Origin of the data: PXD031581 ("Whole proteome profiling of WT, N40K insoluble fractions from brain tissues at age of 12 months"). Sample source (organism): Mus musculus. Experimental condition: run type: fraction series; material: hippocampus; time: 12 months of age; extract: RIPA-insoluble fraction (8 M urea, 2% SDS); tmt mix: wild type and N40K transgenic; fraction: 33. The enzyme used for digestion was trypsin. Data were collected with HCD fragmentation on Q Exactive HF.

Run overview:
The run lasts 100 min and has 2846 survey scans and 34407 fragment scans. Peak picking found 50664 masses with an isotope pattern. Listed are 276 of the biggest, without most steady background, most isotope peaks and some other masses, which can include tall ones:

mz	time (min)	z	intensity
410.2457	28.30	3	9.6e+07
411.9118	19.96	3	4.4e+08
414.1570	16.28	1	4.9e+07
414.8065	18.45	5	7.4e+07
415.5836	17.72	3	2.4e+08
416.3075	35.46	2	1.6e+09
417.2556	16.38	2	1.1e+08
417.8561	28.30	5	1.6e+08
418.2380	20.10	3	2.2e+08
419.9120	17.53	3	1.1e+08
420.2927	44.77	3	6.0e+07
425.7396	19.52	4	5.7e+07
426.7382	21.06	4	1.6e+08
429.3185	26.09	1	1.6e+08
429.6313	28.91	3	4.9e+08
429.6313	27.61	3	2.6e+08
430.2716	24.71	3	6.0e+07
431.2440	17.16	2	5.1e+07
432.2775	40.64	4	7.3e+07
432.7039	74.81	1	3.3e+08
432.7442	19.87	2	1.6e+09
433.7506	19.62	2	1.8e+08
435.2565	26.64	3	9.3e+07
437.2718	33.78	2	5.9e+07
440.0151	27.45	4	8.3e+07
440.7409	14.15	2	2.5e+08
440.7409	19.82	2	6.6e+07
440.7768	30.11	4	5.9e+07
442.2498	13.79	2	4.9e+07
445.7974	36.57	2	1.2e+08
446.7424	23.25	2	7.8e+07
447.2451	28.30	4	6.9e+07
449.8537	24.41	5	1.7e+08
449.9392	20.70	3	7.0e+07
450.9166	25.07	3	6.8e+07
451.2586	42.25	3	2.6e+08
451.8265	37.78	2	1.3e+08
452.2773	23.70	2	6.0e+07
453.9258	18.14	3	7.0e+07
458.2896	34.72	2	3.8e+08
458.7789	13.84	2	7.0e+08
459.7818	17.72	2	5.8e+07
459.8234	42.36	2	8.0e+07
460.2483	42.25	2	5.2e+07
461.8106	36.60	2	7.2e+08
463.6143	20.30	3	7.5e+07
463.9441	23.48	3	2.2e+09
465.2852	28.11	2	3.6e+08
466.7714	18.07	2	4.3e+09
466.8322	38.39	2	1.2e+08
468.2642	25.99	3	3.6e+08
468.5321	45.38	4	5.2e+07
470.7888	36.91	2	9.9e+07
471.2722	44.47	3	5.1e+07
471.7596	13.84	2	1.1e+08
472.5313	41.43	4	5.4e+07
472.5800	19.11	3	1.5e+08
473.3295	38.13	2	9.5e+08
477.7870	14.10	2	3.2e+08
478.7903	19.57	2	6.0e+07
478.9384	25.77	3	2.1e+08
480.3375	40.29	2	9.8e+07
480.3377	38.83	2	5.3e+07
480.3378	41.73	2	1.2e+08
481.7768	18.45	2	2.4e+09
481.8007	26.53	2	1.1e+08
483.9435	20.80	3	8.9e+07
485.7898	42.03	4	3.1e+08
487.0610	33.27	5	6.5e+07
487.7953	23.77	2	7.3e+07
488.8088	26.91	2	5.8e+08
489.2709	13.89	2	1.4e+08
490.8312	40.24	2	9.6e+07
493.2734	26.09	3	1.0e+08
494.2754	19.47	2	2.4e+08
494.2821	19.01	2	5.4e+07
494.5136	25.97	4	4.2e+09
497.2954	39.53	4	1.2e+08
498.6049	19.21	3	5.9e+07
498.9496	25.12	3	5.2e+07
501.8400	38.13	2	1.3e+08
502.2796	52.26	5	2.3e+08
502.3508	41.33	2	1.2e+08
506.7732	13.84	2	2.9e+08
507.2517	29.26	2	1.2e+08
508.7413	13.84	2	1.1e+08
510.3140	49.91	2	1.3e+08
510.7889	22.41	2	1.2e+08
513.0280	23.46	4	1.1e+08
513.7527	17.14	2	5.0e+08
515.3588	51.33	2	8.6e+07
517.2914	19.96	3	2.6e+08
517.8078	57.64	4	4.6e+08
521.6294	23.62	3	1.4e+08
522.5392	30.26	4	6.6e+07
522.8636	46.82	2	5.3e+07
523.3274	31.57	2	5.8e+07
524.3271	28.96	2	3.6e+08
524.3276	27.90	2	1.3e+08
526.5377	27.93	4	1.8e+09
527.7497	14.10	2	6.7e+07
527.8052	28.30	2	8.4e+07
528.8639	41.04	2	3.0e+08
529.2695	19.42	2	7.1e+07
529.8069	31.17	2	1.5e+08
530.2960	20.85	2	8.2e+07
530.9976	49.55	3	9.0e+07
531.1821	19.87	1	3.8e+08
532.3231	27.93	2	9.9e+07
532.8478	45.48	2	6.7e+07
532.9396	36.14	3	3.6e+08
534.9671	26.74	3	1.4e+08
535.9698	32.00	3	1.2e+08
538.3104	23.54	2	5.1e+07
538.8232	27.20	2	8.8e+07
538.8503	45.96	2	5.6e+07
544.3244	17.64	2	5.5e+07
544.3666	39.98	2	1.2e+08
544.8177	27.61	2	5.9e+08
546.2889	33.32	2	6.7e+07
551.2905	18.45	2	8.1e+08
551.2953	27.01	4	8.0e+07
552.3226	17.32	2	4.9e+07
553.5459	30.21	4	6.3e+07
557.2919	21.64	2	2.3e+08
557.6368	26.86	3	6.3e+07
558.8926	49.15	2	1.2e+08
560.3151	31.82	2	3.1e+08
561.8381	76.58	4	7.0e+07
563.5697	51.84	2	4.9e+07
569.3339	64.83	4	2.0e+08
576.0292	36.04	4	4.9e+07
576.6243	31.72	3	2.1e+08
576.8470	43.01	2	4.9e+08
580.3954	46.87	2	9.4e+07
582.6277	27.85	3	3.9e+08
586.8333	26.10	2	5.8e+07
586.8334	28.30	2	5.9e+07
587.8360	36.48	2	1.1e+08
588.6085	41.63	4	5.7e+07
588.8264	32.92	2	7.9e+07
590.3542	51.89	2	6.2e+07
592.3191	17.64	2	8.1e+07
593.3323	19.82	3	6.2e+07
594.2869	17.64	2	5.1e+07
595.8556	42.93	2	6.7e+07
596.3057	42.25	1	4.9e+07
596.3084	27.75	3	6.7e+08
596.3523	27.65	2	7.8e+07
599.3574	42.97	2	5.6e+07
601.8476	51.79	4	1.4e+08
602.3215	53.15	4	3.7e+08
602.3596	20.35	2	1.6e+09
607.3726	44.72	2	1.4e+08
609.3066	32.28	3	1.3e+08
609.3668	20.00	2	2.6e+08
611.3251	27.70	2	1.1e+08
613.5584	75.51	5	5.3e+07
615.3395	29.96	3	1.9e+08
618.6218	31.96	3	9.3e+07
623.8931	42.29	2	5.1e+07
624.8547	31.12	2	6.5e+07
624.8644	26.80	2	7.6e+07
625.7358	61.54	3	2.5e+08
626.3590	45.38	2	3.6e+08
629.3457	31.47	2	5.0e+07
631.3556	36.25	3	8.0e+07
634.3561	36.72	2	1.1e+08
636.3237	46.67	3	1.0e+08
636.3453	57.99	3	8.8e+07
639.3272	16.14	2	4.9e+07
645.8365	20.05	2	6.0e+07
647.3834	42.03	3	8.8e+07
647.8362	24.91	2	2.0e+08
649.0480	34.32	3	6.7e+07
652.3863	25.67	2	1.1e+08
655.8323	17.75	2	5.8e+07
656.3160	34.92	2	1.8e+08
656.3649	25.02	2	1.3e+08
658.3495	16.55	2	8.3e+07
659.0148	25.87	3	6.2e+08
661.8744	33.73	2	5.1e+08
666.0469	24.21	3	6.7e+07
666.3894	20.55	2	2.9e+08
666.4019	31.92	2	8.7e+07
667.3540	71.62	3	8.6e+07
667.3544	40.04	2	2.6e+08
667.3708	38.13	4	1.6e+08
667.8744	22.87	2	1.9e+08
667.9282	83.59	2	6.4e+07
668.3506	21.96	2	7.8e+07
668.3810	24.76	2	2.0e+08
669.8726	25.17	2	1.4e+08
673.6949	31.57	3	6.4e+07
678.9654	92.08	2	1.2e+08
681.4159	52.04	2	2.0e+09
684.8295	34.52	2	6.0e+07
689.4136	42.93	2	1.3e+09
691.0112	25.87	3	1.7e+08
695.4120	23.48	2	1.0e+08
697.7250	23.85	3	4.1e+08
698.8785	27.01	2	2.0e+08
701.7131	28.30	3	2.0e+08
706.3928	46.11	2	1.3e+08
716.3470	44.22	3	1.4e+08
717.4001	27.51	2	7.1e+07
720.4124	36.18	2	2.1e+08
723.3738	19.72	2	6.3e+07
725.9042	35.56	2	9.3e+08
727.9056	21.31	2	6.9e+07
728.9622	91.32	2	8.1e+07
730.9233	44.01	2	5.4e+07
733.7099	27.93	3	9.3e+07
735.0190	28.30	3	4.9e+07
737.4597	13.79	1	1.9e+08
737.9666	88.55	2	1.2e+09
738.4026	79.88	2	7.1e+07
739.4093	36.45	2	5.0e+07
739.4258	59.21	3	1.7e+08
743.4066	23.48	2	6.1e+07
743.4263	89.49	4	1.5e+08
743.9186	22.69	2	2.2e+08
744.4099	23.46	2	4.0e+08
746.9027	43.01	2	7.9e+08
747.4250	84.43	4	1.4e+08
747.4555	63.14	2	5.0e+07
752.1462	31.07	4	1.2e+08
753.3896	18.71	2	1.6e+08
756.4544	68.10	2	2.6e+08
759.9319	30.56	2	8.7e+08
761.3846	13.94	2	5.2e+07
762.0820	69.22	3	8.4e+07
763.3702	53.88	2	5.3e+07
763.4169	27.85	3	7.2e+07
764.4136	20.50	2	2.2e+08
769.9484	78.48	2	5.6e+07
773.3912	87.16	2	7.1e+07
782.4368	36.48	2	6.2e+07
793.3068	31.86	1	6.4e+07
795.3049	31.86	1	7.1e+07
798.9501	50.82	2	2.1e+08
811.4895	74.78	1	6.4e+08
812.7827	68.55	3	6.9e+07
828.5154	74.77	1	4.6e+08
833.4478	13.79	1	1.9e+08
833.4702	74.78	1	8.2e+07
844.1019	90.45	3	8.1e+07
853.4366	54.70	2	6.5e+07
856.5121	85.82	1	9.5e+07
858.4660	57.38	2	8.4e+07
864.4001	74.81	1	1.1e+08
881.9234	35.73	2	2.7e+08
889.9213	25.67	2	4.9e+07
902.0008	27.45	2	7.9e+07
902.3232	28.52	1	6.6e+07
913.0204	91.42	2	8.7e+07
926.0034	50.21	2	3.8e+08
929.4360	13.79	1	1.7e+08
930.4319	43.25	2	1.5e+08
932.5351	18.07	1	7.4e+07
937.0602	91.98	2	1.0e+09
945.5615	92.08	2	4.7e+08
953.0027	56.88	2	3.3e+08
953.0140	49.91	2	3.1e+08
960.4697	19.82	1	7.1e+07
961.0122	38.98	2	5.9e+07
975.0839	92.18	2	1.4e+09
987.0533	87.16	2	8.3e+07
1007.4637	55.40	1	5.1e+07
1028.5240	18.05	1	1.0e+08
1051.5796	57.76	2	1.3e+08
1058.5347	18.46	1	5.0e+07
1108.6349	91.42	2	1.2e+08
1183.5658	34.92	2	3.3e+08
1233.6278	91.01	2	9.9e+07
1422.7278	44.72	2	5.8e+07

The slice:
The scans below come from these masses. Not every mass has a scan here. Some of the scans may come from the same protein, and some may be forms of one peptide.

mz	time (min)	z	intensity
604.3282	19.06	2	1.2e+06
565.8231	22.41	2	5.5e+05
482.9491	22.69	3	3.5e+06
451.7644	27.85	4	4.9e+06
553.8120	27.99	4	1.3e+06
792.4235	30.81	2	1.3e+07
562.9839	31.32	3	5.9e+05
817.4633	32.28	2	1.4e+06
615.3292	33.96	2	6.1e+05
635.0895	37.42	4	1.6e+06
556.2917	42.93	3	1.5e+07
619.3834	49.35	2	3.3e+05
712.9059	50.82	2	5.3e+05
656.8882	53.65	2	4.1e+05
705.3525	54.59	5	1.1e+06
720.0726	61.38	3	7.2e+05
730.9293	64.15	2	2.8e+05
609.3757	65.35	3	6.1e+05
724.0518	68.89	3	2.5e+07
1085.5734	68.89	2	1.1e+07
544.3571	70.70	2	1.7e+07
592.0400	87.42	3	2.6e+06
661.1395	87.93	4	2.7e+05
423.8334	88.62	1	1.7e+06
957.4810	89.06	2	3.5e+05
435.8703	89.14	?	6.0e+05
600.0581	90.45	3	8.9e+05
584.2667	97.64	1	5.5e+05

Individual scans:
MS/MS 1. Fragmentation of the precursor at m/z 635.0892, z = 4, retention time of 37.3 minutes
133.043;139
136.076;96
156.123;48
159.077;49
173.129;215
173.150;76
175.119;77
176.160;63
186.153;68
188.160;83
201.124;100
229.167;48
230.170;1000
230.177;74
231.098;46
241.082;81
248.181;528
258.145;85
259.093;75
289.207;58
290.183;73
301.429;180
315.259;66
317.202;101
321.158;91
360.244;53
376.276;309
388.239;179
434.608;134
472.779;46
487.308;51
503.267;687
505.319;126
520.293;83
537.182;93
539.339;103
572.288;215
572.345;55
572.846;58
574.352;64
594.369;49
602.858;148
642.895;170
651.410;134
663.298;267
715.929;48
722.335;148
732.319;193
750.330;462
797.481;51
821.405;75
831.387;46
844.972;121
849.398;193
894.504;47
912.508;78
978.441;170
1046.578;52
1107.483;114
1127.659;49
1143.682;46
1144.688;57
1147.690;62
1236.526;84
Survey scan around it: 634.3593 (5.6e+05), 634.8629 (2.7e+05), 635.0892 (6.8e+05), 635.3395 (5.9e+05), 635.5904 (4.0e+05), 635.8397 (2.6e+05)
Proposed sequence: (+229.16)-SADC(+57.02)SVEEEPWK(+229.16)REK(+229.16) - firm, 99%
Protein: Excitatory amino acid transporter 2 (Slc1a2, P43006)
Fragment assignments: Imm-C(cam) = 133.04; cleaved tag = 230.17; EE-CO internal = 231.10; EE-H2O internal = 241.08; EE internal = 259.09; a1 = 289.21; b1 = 317.20; a2 = 360.24; y1 = 376.28; b2 = 388.24; y6³⁺ = 434.61; y2-H2O = 487.31; b3 = 503.27; y2 = 505.32; y5-NH3²⁺ = 594.37; y6-NH3²⁺ = 642.90; y6²⁺ = 651.41; b4 = 663.30; y7²⁺ = 715.93; a5 = 722.34; b5-H2O = 732.32; b5 = 750.33; a6 = 821.41; b6-H2O = 831.39; y9²⁺ = 844.97; b6 = 849.40; y10²⁺ = 894.50; b7 = 978.44; b8 = 1107.48; b9 = 1236.53

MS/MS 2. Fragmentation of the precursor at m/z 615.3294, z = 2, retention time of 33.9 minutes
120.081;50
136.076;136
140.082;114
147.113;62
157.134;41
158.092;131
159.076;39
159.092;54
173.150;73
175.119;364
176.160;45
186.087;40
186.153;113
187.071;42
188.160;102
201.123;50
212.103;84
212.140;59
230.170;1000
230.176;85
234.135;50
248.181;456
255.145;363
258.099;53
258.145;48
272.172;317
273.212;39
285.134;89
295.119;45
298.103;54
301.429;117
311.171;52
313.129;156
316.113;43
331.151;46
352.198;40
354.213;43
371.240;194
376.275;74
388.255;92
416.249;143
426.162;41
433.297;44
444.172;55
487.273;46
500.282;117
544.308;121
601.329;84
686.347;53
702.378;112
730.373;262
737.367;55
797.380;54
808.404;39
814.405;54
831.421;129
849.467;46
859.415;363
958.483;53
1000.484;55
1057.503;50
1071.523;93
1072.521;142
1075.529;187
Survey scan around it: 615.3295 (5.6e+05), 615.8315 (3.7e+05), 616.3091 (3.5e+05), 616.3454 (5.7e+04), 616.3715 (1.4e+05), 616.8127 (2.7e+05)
Proposed sequence: (+229.16)-WQGEEVPR - firm, 99%
Protein: LIM domain and actin-binding protein 1 (Lima1, Q9ERG0)
Fragment assignments: y1-NH3 = 158.09; Imm-W = 159.09; y1 = 175.12; cleaved tag = 230.17; y2-NH3 = 255.15; y2 = 272.17; GEE-H2O internal = 298.10; GEE internal = 316.11; y3-NH3 = 354.21; y3 = 371.24; a1 = 388.26; b1 = 416.25; QGEE internal = 444.17; y4 = 500.28; b2 = 544.31; b3 = 601.33; y6 = 686.35; a4 = 702.38; b4 = 730.37; y7-NH3 = 797.38; y7 = 814.41; a5 = 831.42; b5 = 859.42; b6 = 958.48

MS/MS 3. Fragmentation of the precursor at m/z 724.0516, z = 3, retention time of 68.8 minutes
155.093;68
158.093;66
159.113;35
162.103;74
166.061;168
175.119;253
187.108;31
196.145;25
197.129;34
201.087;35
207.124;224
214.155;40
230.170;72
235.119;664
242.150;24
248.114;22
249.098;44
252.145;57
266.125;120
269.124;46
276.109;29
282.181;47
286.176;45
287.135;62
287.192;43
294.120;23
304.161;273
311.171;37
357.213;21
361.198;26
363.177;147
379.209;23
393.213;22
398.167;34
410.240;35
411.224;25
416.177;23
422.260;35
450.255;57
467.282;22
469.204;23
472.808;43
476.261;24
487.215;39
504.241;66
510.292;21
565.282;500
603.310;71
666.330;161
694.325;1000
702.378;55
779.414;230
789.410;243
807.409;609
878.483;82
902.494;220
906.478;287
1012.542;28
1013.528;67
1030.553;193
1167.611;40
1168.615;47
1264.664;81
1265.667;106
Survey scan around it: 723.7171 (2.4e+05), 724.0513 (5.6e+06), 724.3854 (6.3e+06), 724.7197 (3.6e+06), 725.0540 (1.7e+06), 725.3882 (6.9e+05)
Proposed sequence: (+229.16)-GYDELVPHQISVVAEER - firm, 99%
Protein: Glycogen debranching enzyme (Agl, F8VPN4)
Fragment assignments: y1-NH3 = 158.09; SV-CO internal = 159.11; y1 = 175.12; SV internal = 187.11; VP internal = 197.13; AE internal = 201.09; PH-CO internal = 207.12; QI-CO internal = 214.16; cleaved tag = 230.17; PH internal = 235.12; QI internal = 242.15; HQ internal = 266.13; SVV internal = 286.18; y2-NH3 = 287.14; b1 = 287.19; y2 = 304.16; SVVA internal = 357.21; PHQ internal = 363.18; HQI internal = 379.21; y3-NH3 = 416.18; a2 = 422.26; b2 = 450.26; PHQI internal = 476.26; y4-NH3 = 487.22; y4 = 504.24; b3 = 565.28; y5 = 603.31; a4 = 666.33; b4 = 694.33; y6 = 702.38; a5 = 779.41; y7 = 789.41; b5 = 807.41; a6 = 878.48; y8 = 902.49; b6 = 906.48; y9-H2O = 1012.54; y9-NH3 = 1013.53; y9 = 1030.55; y10 = 1167.61; y10 13C = 1168.62; y11 = 1264.66; y11 13C = 1265.67

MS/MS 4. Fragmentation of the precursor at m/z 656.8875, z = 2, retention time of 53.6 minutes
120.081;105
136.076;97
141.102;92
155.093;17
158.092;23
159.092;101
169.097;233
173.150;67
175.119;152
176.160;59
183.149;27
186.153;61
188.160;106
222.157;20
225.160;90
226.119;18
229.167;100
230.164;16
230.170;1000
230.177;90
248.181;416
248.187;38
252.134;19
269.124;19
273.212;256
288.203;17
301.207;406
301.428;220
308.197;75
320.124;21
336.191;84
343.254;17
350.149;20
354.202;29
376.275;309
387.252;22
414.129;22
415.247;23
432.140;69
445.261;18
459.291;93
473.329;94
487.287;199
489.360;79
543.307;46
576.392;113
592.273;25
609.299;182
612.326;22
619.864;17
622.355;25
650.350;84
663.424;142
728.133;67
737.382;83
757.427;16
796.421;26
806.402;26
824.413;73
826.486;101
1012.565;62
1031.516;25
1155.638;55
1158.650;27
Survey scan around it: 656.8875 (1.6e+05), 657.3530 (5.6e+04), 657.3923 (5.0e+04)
Proposed sequence: (+229.16)-AWYSSIK(+229.16) - firm, 99%
Protein: TBC1 domain family member 5 (Tbc1d5, Q80XQ2)
Fragment assignments: Imm-Y = 136.08; Imm-W = 159.09; cleaved tag = 230.17; a1 = 273.21; b1 = 301.21; y1 = 376.28; a2 = 459.29; b2 = 487.29; y2 = 489.36; y3 = 576.39; a3 = 622.36; b3 = 650.35; y4 = 663.42; b4 = 737.38; a5 = 796.42; b5-H2O = 806.40; b5 = 824.41; y5 = 826.49; y6 = 1012.57

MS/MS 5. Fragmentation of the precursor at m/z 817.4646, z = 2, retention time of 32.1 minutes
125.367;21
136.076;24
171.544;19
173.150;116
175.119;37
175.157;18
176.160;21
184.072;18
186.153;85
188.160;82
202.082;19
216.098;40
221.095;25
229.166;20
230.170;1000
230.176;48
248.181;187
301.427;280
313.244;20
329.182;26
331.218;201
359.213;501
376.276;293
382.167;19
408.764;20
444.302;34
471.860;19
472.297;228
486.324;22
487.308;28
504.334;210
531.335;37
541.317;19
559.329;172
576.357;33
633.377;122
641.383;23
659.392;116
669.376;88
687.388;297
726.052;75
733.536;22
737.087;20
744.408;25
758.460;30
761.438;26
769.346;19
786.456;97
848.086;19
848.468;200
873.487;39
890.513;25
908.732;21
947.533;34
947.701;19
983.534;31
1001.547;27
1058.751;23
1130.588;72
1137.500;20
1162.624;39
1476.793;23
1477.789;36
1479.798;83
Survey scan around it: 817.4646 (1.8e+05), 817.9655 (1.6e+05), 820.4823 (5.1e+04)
Proposed sequence: (+229.16)-ELSQVSQEQK(+229.16) - firm, 99%
Protein: Cingulin-like protein 1 (Cgnl1, Q6AW69)
Fragment assignments: SQ internal = 216.10; cleaved tag = 230.17; LSQ internal = 329.18; a1 = 331.22; b1 = 359.21; y1 = 376.28; a2 = 444.30; b2 = 472.30; y2-H2O = 486.32; y2-NH3 = 487.31; y2 = 504.33; a3 = 531.34; b3-H2O = 541.32; b3 = 559.33; y3 = 633.38; a4 = 659.39; b4-H2O = 669.38; b4 = 687.39; y4-NH3 = 744.41; a5 = 758.46; y4 = 761.44; b5 = 786.46; y5 = 848.47; b6 = 873.49; y6 = 947.53; b7-H2O = 983.53; b7 = 1001.55; b8 = 1130.59; y8 = 1162.62

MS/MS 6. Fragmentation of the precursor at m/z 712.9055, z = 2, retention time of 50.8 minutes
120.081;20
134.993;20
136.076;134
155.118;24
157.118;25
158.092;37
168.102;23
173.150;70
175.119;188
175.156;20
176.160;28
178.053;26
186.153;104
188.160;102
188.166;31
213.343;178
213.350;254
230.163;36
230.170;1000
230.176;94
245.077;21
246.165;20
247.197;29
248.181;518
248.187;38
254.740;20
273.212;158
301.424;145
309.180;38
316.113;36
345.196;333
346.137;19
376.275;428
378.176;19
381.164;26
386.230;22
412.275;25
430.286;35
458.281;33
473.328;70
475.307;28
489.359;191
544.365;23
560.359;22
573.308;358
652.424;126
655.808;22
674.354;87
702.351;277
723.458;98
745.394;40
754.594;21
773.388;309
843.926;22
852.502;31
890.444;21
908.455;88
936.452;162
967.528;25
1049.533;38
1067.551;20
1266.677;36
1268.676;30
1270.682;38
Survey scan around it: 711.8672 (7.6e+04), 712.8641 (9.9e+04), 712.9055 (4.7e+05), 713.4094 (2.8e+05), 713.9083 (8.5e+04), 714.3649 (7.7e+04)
Proposed sequence: (+229.16)-DLDEAYLK(+229.16) - firm, 99%
Protein: Isoform 2 of Protein shisa-7 (Shisa7, Q8C3Q5-2) (or a close relative)
Fragment assignments: Imm-Y = 136.08; cleaved tag = 230.17; DEA internal = 316.11; b1 = 345.20; y1 = 376.28; a2 = 430.29; b2 = 458.28; y2 = 489.36; b3 = 573.31; y3 = 652.42; a4 = 674.35; b4 = 702.35; y4 = 723.46; a5 = 745.39; b5 = 773.39; y5 = 852.50; a6 = 908.46; b6 = 936.45; y6 = 967.53; b7 = 1049.53

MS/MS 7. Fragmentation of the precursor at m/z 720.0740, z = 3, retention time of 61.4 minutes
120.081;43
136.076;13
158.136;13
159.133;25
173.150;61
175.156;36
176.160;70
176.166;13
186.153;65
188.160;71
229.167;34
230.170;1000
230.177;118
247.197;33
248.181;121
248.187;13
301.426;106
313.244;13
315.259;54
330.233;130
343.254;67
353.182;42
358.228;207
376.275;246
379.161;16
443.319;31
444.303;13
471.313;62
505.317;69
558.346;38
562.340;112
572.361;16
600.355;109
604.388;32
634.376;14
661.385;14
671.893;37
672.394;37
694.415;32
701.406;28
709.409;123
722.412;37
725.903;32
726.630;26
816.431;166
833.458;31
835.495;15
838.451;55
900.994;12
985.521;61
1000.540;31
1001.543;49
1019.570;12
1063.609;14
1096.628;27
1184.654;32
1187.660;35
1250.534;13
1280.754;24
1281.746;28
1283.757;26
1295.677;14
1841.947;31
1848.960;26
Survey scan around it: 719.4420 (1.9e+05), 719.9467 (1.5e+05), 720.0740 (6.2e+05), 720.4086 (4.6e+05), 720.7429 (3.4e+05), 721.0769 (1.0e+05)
Proposed sequence: (+229.16)-QLETDK(+229.16)FEFGEK(+229.16) - firm, 99%
Protein: Troponin T, fast skeletal muscle (Tnnt3, Q9QZ47)
Fragment assignments: Imm-F = 120.08; cleaved tag = 230.17; a1 = 330.23; b1 = 358.23; y1 = 376.28; a2 = 443.32; b2 = 471.31; y2 = 505.32; y3 = 562.34; a3 = 572.36; b3 = 600.36; K(+229.16)FE internal = 634.38; y7²⁺ = 671.89; y7²⁺ 13C = 672.39; b4 = 701.41; y4 = 709.41; b5 = 816.43; y5 = 838.45; y11²⁺ = 900.99; y6 = 985.52

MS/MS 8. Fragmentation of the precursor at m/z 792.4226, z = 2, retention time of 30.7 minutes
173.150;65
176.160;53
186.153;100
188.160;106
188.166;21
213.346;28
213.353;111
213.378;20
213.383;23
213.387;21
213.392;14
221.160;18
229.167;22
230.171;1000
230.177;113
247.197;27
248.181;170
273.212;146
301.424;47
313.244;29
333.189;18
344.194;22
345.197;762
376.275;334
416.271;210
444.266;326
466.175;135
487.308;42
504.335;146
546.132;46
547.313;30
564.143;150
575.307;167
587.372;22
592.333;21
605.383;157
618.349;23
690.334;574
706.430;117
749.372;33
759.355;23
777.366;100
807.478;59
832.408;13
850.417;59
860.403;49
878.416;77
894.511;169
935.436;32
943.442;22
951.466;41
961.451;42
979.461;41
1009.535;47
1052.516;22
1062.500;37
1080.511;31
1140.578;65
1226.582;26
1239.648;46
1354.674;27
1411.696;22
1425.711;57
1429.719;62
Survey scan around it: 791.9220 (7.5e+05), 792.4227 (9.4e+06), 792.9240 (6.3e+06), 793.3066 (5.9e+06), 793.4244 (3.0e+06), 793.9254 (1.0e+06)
Proposed sequence: (+229.16)-DVMDSTTTQK(+229.16) - firm, 99%
Protein: Pre-mRNA-processing-splicing factor 8 (Prpf8, Q99PV0)
Fragment assignments: cleaved tag = 230.17; b1 = 345.20; y1 = 376.28; a2 = 416.27; b2 = 444.27; y2-NH3 = 487.31; y2 = 504.34; a3 = 547.31; b3 = 575.31; y3-H2O = 587.37; y3 = 605.38; b4 = 690.33; y4 = 706.43; a5 = 749.37; b5-H2O = 759.36; b5 = 777.37; y5 = 807.48; a6 = 850.42; b6-H2O = 860.40; b6 = 878.42; y6 = 894.51; a7 = 951.47; b7-H2O = 961.45; b7 = 979.46; y7 = 1009.54; a8 = 1052.52; b8-H2O = 1062.50; b8 = 1080.51; y8 = 1140.58; y9 = 1239.65

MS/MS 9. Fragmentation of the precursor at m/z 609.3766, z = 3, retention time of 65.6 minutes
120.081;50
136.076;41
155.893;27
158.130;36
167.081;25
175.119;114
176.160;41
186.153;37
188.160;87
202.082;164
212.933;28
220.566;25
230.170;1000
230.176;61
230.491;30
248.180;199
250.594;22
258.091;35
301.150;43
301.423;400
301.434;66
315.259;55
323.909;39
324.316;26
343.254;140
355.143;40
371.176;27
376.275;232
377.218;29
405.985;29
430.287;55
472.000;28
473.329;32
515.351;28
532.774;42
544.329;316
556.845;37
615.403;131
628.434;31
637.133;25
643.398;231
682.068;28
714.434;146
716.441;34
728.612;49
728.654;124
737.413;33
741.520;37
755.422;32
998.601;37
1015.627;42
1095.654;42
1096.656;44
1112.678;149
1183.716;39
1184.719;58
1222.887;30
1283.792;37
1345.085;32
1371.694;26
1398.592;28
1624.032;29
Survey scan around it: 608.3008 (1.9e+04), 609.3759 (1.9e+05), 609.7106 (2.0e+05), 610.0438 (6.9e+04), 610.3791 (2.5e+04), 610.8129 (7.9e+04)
Proposed sequence: (+229.16)-LSNVAPPC(+57.02)ILRK(+229.16) - firm, 99%
Protein: Microtubule-associated protein RP/EB family member 3 (Mapre3, Q6PER3)
Fragment assignments: cleaved tag = 230.17; SNV internal = 301.15; a1 = 315.26; b1 = 343.25; PPC(+57.02) internal = 355.14; PC(+57.02)I internal = 371.18; y1 = 376.28; b2 = 430.29; y2-NH3 = 515.35; b3 = 544.33; y7²⁺ = 556.85; a4 = 615.40; y3-NH3 = 628.43; b4 = 643.40; b5 = 714.43; PPC(+57.02)ILR internal = 737.41; y4-NH3 = 741.52; y6-NH3 = 998.60; y6 = 1015.63; y7-NH3 = 1095.65; y7-NH3 13C = 1096.66; y7 = 1112.68; y8 = 1183.72

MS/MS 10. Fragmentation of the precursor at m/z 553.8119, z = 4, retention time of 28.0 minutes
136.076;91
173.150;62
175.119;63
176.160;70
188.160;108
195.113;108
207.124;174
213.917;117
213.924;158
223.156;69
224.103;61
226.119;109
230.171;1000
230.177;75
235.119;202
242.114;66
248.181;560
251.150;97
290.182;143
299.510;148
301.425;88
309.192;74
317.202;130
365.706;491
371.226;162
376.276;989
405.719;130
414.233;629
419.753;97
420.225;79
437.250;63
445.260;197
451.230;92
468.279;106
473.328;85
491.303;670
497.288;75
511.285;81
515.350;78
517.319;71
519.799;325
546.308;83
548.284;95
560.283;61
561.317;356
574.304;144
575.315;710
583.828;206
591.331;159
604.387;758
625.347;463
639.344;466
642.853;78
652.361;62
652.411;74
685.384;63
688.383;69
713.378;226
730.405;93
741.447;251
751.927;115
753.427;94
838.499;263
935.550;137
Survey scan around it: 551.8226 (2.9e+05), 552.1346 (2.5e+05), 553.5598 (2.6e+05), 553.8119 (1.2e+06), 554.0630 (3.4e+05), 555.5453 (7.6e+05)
Proposed sequence: (+229.16)-SQERPPPQQPPHLDK(+229.16) - firm, 99%
Protein: Cortistatin (Cort, P56469)
Fragment assignments: PP internal = 195.11; PH-CO internal = 207.12; HL-CO internal = 223.16; PQ internal = 226.12; cleaved tag = 230.17; PH internal = 235.12; HL internal = 251.15; b1 = 317.20; b4²⁺ = 365.71; y4²⁺ = 371.23; y1 = 376.28; b5-NH3²⁺ = 405.72; b5²⁺ = 414.23; y5²⁺ = 419.75; PPPQ internal = 420.23; b2 = 445.26; PPQQ internal = 451.23; y6²⁺ = 468.28; y2 = 491.30; b7²⁺ = 511.29; a3 = 546.31; PPPQQ internal = 548.28; PPHLD internal = 560.28; b3 = 574.30; b8²⁺ = 575.32; y3 = 604.39; b9²⁺ = 639.34; b4-NH3 = 713.38; b4 = 730.41; y4 = 741.45; y5 = 838.50; y6 = 935.55

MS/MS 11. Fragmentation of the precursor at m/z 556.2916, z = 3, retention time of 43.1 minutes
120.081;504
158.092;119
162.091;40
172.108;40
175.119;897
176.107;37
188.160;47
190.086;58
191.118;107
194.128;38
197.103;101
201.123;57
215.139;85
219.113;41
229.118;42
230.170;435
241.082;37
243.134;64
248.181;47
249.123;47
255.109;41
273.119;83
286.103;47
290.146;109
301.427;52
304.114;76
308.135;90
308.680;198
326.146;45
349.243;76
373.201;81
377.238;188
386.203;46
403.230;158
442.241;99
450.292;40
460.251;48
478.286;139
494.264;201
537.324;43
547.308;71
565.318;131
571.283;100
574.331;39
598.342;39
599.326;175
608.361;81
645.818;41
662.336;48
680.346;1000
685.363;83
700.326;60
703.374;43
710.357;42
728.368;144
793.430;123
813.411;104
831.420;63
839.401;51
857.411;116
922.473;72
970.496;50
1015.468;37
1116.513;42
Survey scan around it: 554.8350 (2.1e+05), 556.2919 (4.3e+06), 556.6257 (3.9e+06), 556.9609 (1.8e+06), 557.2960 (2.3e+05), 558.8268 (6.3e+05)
Proposed sequence: (+229.16)-FTSDLEEGRLDR - firm, 99%
Protein: Signal-induced proliferation-associated 1-like protein 2 (Sipa1l2, Q80TE4)
Fragment assignments: Imm-F = 120.08; y1-NH3 = 158.09; y1 = 175.12; DL-CO internal = 201.12; LE-CO internal = 215.14; DL internal = 229.12; cleaved tag = 230.17; LE internal = 243.13; y2-NH3 = 273.12; TSD-H2O internal = 286.10; y2 = 290.15; TSD internal = 304.11; y5²⁺ = 308.68; a1 = 349.24; y6²⁺ = 373.20; b1 = 377.24; y3-NH3 = 386.20; y3 = 403.23; GRLD internal = 442.24; a2 = 450.29; b2 = 478.29; y8²⁺ = 494.26; a3 = 537.32; b3-H2O = 547.31; b3 = 565.32; y5-H2O = 598.34; y5-NH3 = 599.33; y11²⁺ = 645.82; b4-H2O = 662.34; b4 = 680.35; y6-NH3 = 728.37; b5 = 793.43; y7-NH3 = 857.41; b6 = 922.47; y8-NH3 = 970.50

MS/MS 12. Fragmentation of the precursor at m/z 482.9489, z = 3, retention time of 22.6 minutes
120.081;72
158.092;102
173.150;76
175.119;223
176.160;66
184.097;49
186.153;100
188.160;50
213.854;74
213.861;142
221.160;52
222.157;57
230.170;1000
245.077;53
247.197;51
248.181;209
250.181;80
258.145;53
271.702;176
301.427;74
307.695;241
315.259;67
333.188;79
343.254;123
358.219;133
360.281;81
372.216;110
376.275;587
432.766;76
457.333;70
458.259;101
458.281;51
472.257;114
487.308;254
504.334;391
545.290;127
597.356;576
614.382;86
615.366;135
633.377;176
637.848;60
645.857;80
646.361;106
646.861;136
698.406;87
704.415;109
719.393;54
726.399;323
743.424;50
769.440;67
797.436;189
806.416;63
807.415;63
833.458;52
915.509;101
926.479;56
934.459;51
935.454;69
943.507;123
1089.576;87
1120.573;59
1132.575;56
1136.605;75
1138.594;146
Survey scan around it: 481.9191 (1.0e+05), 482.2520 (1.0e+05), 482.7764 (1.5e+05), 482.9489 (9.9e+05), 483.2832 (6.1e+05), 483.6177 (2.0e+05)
Proposed sequence: (+229.16)-LRDEAEQK(+229.16) - firm, 99%
Protein: Cingulin-like protein 1 (Cgnl1, Q6AW69)
Fragment assignments: cleaved tag = 230.17; DE internal = 245.08; b2²⁺ = 250.18; b3²⁺ = 307.70; a1 = 315.26; b1 = 343.25; b4²⁺ = 372.22; y1 = 376.28; b6²⁺ = 472.26; y2-NH3 = 487.31; y2 = 504.33; b3-NH3 = 597.36; b3 = 614.38; y3-H2O = 615.37; y3 = 633.38; y4 = 704.42; b4-NH3 = 726.40; b4 = 743.42; b5-NH3 = 797.44; y5 = 833.46; a6 = 915.51; b6-NH3 = 926.48; b6 = 943.51

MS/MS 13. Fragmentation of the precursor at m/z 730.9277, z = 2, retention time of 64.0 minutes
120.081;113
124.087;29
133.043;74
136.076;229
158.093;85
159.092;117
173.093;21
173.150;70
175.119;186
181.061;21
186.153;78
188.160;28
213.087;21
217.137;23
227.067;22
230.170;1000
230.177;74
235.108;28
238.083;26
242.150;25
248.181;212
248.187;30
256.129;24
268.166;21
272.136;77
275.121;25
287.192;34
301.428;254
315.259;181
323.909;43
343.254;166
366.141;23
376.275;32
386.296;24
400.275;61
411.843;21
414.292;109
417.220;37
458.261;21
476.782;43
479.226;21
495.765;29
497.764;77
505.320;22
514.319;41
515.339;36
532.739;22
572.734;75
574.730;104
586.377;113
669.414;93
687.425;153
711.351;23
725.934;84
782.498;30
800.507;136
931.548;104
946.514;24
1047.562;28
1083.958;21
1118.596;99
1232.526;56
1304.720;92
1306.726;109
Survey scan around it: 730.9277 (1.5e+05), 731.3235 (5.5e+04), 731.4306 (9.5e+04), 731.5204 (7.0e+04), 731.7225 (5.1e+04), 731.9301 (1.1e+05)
Proposed sequence: (+229.16)-IATATLMLQNR - firm, 99%
Protein: Cingulin-like protein 1 (Cgnl1, Q6AW69)
Fragment assignments: y1-NH3 = 158.09; y1 = 175.12; cleaved tag = 230.17; y2-NH3 = 272.14; a1 = 315.26; b1 = 343.25; a2 = 386.30; b2 = 414.29; y3 = 417.22; b3 = 515.34; b4 = 586.38; b5-H2O = 669.41; b5 = 687.43; b6-H2O = 782.50; b6 = 800.51; b7 = 931.55; y8 = 946.51; y9 = 1047.56; y10 = 1118.60

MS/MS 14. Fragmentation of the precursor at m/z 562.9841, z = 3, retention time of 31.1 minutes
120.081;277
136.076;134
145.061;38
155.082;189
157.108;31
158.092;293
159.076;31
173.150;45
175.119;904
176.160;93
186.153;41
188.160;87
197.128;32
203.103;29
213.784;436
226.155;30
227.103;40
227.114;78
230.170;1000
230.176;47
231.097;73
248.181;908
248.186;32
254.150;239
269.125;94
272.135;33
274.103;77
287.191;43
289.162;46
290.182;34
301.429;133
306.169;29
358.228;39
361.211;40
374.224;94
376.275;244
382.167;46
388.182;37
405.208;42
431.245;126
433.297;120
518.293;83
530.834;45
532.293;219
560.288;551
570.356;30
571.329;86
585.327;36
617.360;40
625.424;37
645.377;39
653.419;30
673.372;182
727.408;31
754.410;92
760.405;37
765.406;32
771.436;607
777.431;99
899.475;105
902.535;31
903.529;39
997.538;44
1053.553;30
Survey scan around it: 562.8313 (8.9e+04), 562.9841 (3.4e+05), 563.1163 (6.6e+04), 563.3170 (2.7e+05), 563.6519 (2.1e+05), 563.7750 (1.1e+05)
Proposed sequence: (+229.16)-GSGELSRPGVLTER - firm, 99%
Protein: Fibrosin-like 1 (Fbrsl1, E9Q9T0)
Fragment assignments: y1-H2O = 157.11; y1-NH3 = 158.09; y1 = 175.12; cleaved tag = 230.17; PGV internal = 254.15; SGE internal = 274.10; b1 = 287.19; b2 = 374.22; y3-NH3 = 388.18; y3 = 405.21; b3 = 431.25; y4 = 518.29; a4 = 532.29; b4 = 560.29; b10²⁺ = 585.33; y5 = 617.36; a5 = 645.38; b5 = 673.37; y7-NH3 = 754.41; b6 = 760.41; y7 = 771.44; b7-NH3 = 899.48; y9-NH3 = 997.54; b9-NH3 = 1053.55

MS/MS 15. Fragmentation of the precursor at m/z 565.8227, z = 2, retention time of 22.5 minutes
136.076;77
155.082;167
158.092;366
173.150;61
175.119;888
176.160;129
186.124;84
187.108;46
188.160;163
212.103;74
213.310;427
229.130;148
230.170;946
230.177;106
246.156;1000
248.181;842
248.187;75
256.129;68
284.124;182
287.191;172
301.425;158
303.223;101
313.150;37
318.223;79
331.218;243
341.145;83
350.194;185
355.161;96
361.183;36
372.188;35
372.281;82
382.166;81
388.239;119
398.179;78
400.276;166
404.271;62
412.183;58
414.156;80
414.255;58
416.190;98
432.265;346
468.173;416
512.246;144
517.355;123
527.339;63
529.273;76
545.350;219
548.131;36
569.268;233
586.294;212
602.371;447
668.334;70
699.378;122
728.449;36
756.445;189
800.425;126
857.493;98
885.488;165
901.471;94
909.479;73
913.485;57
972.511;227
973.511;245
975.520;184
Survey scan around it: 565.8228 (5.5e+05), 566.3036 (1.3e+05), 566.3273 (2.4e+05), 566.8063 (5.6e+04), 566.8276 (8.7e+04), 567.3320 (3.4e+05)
Proposed sequence: (+229.16)-TTLGPGEAR - firm, 99%
Protein: Fibrosin-like 1 (Fbrsl1, E9Q9T0)
Fragment assignments: GP internal = 155.08; y1-NH3 = 158.09; y1 = 175.12; GPG internal = 212.10; y2-NH3 = 229.13; cleaved tag = 230.17; y2 = 246.16; PGE internal = 284.12; a1 = 303.22; b1 = 331.22; GPGE internal = 341.15; y7²⁺ = 350.19; PGEA internal = 355.16; a2 = 404.27; b2-H2O = 414.26; b2 = 432.27; y5-NH3 = 512.25; a3 = 517.36; b3-H2O = 527.34; y5 = 529.27; b3 = 545.35; y6-NH3 = 569.27; y6 = 586.29; b4 = 602.37; y7 = 699.38; a6 = 728.45; b6 = 756.45; y8 = 800.43; a7 = 857.49; b7 = 885.49

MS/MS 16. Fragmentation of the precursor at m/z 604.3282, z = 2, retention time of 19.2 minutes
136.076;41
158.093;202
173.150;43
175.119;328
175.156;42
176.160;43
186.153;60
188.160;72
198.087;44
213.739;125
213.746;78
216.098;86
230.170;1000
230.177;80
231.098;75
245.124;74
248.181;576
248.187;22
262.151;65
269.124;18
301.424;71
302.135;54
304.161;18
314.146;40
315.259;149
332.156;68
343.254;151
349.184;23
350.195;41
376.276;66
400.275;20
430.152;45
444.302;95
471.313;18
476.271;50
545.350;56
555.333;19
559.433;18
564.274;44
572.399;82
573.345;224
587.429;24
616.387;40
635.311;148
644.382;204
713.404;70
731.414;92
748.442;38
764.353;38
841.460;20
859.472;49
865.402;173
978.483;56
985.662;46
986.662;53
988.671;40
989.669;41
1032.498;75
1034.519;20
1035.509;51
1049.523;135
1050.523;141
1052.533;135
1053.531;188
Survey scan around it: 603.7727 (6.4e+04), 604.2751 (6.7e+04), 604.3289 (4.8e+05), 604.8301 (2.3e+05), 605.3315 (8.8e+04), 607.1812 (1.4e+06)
Proposed sequence: (+229.16)-ITEASQSSR - firm, 99%
Protein: N-alpha-acetyltransferase 25, NatB auxiliary subunit (Naa25, Q8BWZ3)
Fragment assignments: y1-NH3 = 158.09; y1 = 175.12; cleaved tag = 230.17; y2-NH3 = 245.12; y2 = 262.15; TEA internal = 302.14; a1 = 315.26; y3-NH3 = 332.16; b1 = 343.25; y3 = 349.18; b2 = 444.30; a3 = 545.35; b3-H2O = 555.33; y5 = 564.27; b3 = 573.35; a4 = 616.39; y6 = 635.31; b4 = 644.38; b5-H2O = 713.40; b5 = 731.41; y7 = 764.35; b6-H2O = 841.46; b6 = 859.47; y8 = 865.40

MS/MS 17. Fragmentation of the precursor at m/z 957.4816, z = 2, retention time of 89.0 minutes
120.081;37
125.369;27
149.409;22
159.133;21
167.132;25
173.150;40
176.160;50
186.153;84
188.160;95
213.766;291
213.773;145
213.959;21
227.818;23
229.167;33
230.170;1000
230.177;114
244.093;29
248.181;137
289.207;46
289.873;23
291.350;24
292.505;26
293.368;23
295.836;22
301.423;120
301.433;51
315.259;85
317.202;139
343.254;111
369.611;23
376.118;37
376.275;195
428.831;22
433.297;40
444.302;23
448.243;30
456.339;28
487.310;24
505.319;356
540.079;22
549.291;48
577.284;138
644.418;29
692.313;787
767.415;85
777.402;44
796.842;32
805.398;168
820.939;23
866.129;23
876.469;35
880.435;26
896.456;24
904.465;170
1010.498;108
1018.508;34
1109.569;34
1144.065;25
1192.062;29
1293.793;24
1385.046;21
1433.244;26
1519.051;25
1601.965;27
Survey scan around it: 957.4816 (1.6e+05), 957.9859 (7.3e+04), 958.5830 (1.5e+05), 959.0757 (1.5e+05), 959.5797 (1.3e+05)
Proposed sequence: (+229.16)-SMEDLVNEFDEK(+229.16) - firm, 99%
Protein: Fasciculation and elongation protein zeta-1 (Fez1, Q8K0X8)
Fragment assignments: Imm-F = 120.08; cleaved tag = 230.17; NE internal = 244.09; a1 = 289.21; b1 = 317.20; MED internal = 376.12; y1 = 376.28; b2 = 448.24; y2-H2O = 487.31; y2 = 505.32; a3 = 549.29; b3 = 577.28; b4 = 692.31; y4 = 767.42; a5 = 777.40; b5 = 805.40; a6 = 876.47; y5 = 896.46; b6 = 904.47; y6 = 1010.50; b7 = 1018.51; y7 = 1109.57

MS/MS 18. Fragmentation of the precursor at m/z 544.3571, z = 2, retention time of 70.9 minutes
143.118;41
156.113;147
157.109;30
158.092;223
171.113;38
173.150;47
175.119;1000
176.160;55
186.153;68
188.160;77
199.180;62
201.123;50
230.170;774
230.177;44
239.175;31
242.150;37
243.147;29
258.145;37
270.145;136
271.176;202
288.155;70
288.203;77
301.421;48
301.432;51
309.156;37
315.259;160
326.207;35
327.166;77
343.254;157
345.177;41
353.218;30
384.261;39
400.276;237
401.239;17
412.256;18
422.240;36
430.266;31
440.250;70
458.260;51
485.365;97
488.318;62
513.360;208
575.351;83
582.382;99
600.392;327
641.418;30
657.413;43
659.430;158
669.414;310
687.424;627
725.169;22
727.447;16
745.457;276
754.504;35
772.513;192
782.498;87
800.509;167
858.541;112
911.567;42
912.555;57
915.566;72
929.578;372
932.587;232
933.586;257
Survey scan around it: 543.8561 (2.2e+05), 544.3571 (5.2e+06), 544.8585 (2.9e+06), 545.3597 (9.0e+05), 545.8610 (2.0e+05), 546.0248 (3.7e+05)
Proposed sequence: (+229.16)-LGISSLIR - firm, 99%
Protein: Glycogen debranching enzyme (Agl, F8VPN4)
Fragment assignments: GI-CO internal = 143.12; y1-H2O = 157.11; y1-NH3 = 158.09; GI internal = 171.11; y1 = 175.12; IS internal = 201.12; cleaved tag = 230.17; GIS internal = 258.15; ISS-H2O internal = 270.15; y2-NH3 = 271.18; ISS internal = 288.16; y2 = 288.20; a1 = 315.26; b1 = 343.25; GISS internal = 345.18; y3-NH3 = 384.26; b2 = 400.28; ISSL internal = 401.24; a3 = 485.37; y4 = 488.32; b3 = 513.36; y5 = 575.35; b4-H2O = 582.38; b4 = 600.39; a5 = 659.43; b5-H2O = 669.41; b5 = 687.42; y7-H2O = 727.45; y7 = 745.46; a6 = 772.51; b6-H2O = 782.50; b6 = 800.51

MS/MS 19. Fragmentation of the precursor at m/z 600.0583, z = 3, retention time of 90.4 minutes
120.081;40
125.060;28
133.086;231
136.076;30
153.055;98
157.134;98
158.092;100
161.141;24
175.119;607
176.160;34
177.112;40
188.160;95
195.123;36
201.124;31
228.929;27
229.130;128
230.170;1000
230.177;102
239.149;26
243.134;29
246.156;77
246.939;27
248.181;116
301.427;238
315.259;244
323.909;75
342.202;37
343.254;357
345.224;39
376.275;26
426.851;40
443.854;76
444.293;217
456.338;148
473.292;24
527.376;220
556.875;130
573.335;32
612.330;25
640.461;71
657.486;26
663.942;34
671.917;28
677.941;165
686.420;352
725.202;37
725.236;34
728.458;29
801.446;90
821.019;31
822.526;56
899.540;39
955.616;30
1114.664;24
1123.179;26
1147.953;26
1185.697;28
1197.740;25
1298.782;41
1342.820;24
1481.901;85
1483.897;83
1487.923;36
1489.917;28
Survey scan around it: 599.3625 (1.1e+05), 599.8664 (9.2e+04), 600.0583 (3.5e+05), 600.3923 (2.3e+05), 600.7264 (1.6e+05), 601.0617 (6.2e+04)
Proposed sequence: (+229.16)-IIAIK(+229.16)DLEVVAR - firm, 99%
Protein: Excitatory amino acid transporter 2 (Slc1a2, P43006)
Fragment assignments: y1-NH3 = 158.09; y1 = 175.12; y2-NH3 = 229.13; cleaved tag = 230.17; LE internal = 243.13; y2 = 246.16; a1 = 315.26; LEV internal = 342.20; b1 = 343.25; y3 = 345.22; y4 = 444.29; b2 = 456.34; K(+229.16)D internal = 473.29; b3 = 527.38; b6²⁺ = 556.88; y5 = 573.34; b4 = 640.46; y10²⁺ = 671.92; b8²⁺ = 677.94; y6 = 686.42; y11²⁺ = 728.46; y7 = 801.45; y10 = 1342.82

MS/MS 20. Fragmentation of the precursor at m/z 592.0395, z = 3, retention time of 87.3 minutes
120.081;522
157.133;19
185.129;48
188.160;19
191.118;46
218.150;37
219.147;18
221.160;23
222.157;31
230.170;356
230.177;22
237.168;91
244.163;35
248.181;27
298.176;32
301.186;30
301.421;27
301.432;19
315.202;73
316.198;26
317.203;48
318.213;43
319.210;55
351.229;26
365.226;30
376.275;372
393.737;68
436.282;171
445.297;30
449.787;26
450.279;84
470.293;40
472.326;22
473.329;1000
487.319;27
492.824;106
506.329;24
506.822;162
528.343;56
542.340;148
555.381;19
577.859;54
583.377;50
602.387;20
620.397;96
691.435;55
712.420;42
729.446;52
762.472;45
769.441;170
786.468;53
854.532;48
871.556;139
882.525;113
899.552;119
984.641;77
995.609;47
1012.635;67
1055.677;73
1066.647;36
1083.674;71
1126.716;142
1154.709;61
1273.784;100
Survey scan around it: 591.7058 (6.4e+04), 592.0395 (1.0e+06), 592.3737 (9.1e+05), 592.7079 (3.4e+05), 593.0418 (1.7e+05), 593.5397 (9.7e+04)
Proposed sequence: (+229.16)-TRIEGLLAAFPK(+229.16) - firm, 99%
Protein: Coatomer subunit delta (Arcn1, Q5XJY5)
Fragment assignments: Imm-F = 120.08; LA-CO internal = 157.13; LA internal = 185.13; cleaved tag = 230.17; y2²⁺ = 237.17; b2²⁺ = 244.16; b4²⁺ = 365.23; y1 = 376.28; b5²⁺ = 393.74; b6²⁺ = 450.28; b2-NH3 = 470.29; y2 = 473.33; b2 = 487.32; b7²⁺ = 506.82; b8²⁺ = 542.34; b9²⁺ = 577.86; b3-NH3 = 583.38; y3-H2O = 602.39; y3 = 620.40; y4 = 691.44; b4-NH3 = 712.42; b4 = 729.45; y5 = 762.47; b5-NH3 = 769.44; b5 = 786.47; a6 = 871.56; b6-NH3 = 882.53; b6 = 899.55; a7 = 984.64; b7-NH3 = 995.61; b7 = 1012.64; a8 = 1055.68; b8-NH3 = 1066.65; b8 = 1083.67; a9 = 1126.72; b9 = 1154.71

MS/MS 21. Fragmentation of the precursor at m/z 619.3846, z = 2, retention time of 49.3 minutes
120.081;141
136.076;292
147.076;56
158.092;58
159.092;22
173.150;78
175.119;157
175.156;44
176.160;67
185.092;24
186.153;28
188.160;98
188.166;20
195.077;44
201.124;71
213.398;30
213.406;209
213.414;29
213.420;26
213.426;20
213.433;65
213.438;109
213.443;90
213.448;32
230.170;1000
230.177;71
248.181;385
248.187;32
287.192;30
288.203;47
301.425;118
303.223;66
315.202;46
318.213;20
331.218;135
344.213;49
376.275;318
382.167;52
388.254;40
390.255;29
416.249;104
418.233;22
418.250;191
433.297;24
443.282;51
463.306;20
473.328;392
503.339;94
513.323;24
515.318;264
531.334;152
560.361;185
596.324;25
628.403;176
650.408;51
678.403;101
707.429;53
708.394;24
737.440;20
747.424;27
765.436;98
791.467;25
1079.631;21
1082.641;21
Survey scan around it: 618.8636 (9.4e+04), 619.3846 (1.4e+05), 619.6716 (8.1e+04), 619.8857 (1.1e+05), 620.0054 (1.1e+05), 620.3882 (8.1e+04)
Proposed sequence: (+229.16)-TSLFSPK(+229.16) - firm, 99%
Protein: Nucleoporin NDC1 (Ndc1, Q8VCB1)
Fragment assignments: Imm-F = 120.08; cleaved tag = 230.17; a1 = 303.22; b1 = 331.22; y1 = 376.28; a2 = 390.26; b2 = 418.25; y2 = 473.33; a3 = 503.34; b3-H2O = 513.32; b3 = 531.33; y3 = 560.36; a4 = 650.41; b4 = 678.40; y4 = 707.43; a5 = 737.44; b5-H2O = 747.42; b5 = 765.44

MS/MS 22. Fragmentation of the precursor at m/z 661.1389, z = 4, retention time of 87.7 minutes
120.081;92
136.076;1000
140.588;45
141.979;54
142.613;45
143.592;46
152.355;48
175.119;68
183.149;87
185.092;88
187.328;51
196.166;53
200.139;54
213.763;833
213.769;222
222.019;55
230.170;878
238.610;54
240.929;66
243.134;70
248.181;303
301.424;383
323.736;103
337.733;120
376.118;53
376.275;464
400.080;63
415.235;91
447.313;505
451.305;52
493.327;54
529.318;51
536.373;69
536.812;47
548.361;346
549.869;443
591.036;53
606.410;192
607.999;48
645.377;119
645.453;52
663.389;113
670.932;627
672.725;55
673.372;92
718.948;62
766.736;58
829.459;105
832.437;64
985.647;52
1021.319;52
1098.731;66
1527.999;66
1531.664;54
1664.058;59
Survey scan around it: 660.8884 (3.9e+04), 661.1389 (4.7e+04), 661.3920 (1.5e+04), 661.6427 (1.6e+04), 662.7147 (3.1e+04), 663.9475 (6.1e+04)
Proposed sequence: (+229.16)-SK(+229.16)PLTLLEYNLTM(+15.99)DTAK(+229.16) - good, 90%
Protein: WD repeat-containing protein 7 (Wdr7, Q920I9)
Fragment assignments: Imm-Y = 136.08; cleaved tag = 230.17; LE internal = 243.13; b2²⁺ = 337.73; y1 = 376.28; y2 = 447.31; b5²⁺ = 493.33; y3 = 548.36; b6²⁺ = 549.87; b7²⁺ = 606.41; y4-H2O = 645.38; y4 = 663.39; b8²⁺ = 670.93; b5 = 985.65; b6 = 1098.73

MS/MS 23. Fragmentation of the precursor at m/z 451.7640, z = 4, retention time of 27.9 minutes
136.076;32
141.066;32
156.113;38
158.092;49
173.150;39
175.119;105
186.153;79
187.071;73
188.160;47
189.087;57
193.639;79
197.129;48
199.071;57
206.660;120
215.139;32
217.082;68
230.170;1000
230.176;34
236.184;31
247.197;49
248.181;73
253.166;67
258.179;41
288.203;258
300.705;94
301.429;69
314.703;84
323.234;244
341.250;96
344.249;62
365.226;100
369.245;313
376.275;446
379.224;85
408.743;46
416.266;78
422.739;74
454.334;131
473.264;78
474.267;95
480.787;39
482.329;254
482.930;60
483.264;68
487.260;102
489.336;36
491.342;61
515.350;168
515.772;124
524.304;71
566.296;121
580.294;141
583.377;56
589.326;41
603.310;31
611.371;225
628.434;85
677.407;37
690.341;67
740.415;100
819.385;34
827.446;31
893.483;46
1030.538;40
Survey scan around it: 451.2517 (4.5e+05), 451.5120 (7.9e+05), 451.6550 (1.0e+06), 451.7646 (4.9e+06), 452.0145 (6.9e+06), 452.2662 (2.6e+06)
Proposed sequence: (+229.16)-RLEESEGELRK(+229.16) - firm, 99%
Protein: Cingulin-like protein 1 (Cgnl1, Q6AW69)
Fragment assignments: b1²⁺ = 193.64; cleaved tag = 230.17; y2-NH3²⁺ = 258.18; b3²⁺ = 314.70; y3²⁺ = 323.23; y1 = 376.28; b4²⁺ = 379.22; y5²⁺ = 416.27; b5²⁺ = 422.74; y6²⁺ = 480.79; b2-NH3 = 482.33; b6²⁺ = 487.26; y2-NH3 = 515.35; b7²⁺ = 515.77; y7²⁺ = 524.30; b8²⁺ = 580.29; b3-NH3 = 611.37; y3-NH3 = 628.43; b4-NH3 = 740.42; b5-NH3 = 827.45; b7 = 1030.54

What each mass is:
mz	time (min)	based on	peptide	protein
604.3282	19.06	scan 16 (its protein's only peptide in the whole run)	(+229.16)-ITEASQSSR	Naa25 (rests on one peptide)
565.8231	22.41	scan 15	(+229.16)-TTLGPGEAR	Fbrsl1
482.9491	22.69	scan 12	(+229.16)-LRDEAEQK(+229.16)	Cgnl1
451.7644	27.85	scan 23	(+229.16)-RLEESEGELRK(+229.16)	Cgnl1
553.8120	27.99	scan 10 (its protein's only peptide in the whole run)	(+229.16)-SQERPPPQQPPHLDK(+229.16)	Cort (rests on one peptide)
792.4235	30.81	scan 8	(+229.16)-DVMDSTTTQK(+229.16)	Prpf8
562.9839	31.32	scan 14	(+229.16)-GSGELSRPGVLTER	Fbrsl1
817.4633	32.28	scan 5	(+229.16)-ELSQVSQEQK(+229.16)	Cgnl1
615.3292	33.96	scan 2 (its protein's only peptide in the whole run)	(+229.16)-WQGEEVPR	Lima1 (rests on one peptide)
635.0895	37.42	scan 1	(+229.16)-SADC(+57.02)SVEEEPWK(+229.16)REK(+229.16)	Slc1a2
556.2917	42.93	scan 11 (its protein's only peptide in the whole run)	(+229.16)-FTSDLEEGRLDR	Sipa1l2 (rests on one peptide)
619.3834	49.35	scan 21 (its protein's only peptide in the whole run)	(+229.16)-TSLFSPK(+229.16)	Ndc1 (rests on one peptide)
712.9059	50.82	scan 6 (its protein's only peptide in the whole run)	(+229.16)-DLDEAYLK(+229.16)	Shisa7 (or a close relative) (rests on one peptide)
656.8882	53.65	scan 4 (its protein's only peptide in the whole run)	(+229.16)-AWYSSIK(+229.16)	Tbc1d5 (rests on one peptide)
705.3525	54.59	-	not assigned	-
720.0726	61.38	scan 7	(+229.16)-QLETDK(+229.16)FEFGEK(+229.16)	Tnnt3
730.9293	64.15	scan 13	(+229.16)-IATATLMLQNR	Cgnl1
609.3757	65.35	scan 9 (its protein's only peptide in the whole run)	(+229.16)-LSNVAPPC(+57.02)ILRK(+229.16)	Mapre3 (rests on one peptide)
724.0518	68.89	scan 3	(+229.16)-GYDELVPHQISVVAEER	Agl
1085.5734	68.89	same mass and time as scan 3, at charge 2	(+229.16)-GYDELVPHQISVVAEER	Agl
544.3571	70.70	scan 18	(+229.16)-LGISSLIR	Agl
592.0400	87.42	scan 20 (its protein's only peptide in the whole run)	(+229.16)-TRIEGLLAAFPK(+229.16)	Arcn1 (rests on one peptide)
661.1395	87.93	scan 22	(+229.16)-SK(+229.16)PLTLLEYNLTM(+15.99)DTAK(+229.16)	Wdr7
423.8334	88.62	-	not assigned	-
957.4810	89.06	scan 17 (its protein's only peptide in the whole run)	(+229.16)-SMEDLVNEFDEK(+229.16)	Fez1 (rests on one peptide)
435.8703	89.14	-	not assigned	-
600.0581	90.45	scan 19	(+229.16)-IIAIK(+229.16)DLEVVAR	Slc1a2
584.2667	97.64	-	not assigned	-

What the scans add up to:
- Scans 1 and 19: 2 peptides of Excitatory amino acid transporter 2 (Slc1a2, P43006). These scans cover residues 299-310 and 558-572 of its 572 residues.
- Scans 3 and 18: 2 peptides of Glycogen debranching enzyme (Agl, F8VPN4). These scans cover residues 571-578 and 659-675 of its 1532 residues.
- Scans 5, 12, 13 and 23: 4 peptides of Cingulin-like protein 1 (Cgnl1, Q6AW69). These scans cover residues 495-505, 667-677, 903-912 and 918-925 of its 1297 residues.
- Scans 14 and 15: 2 peptides of Fibrosin-like 1 (Fbrsl1, E9Q9T0). These scans cover residues 782-795 and 1009-1017 of its 1031 residues.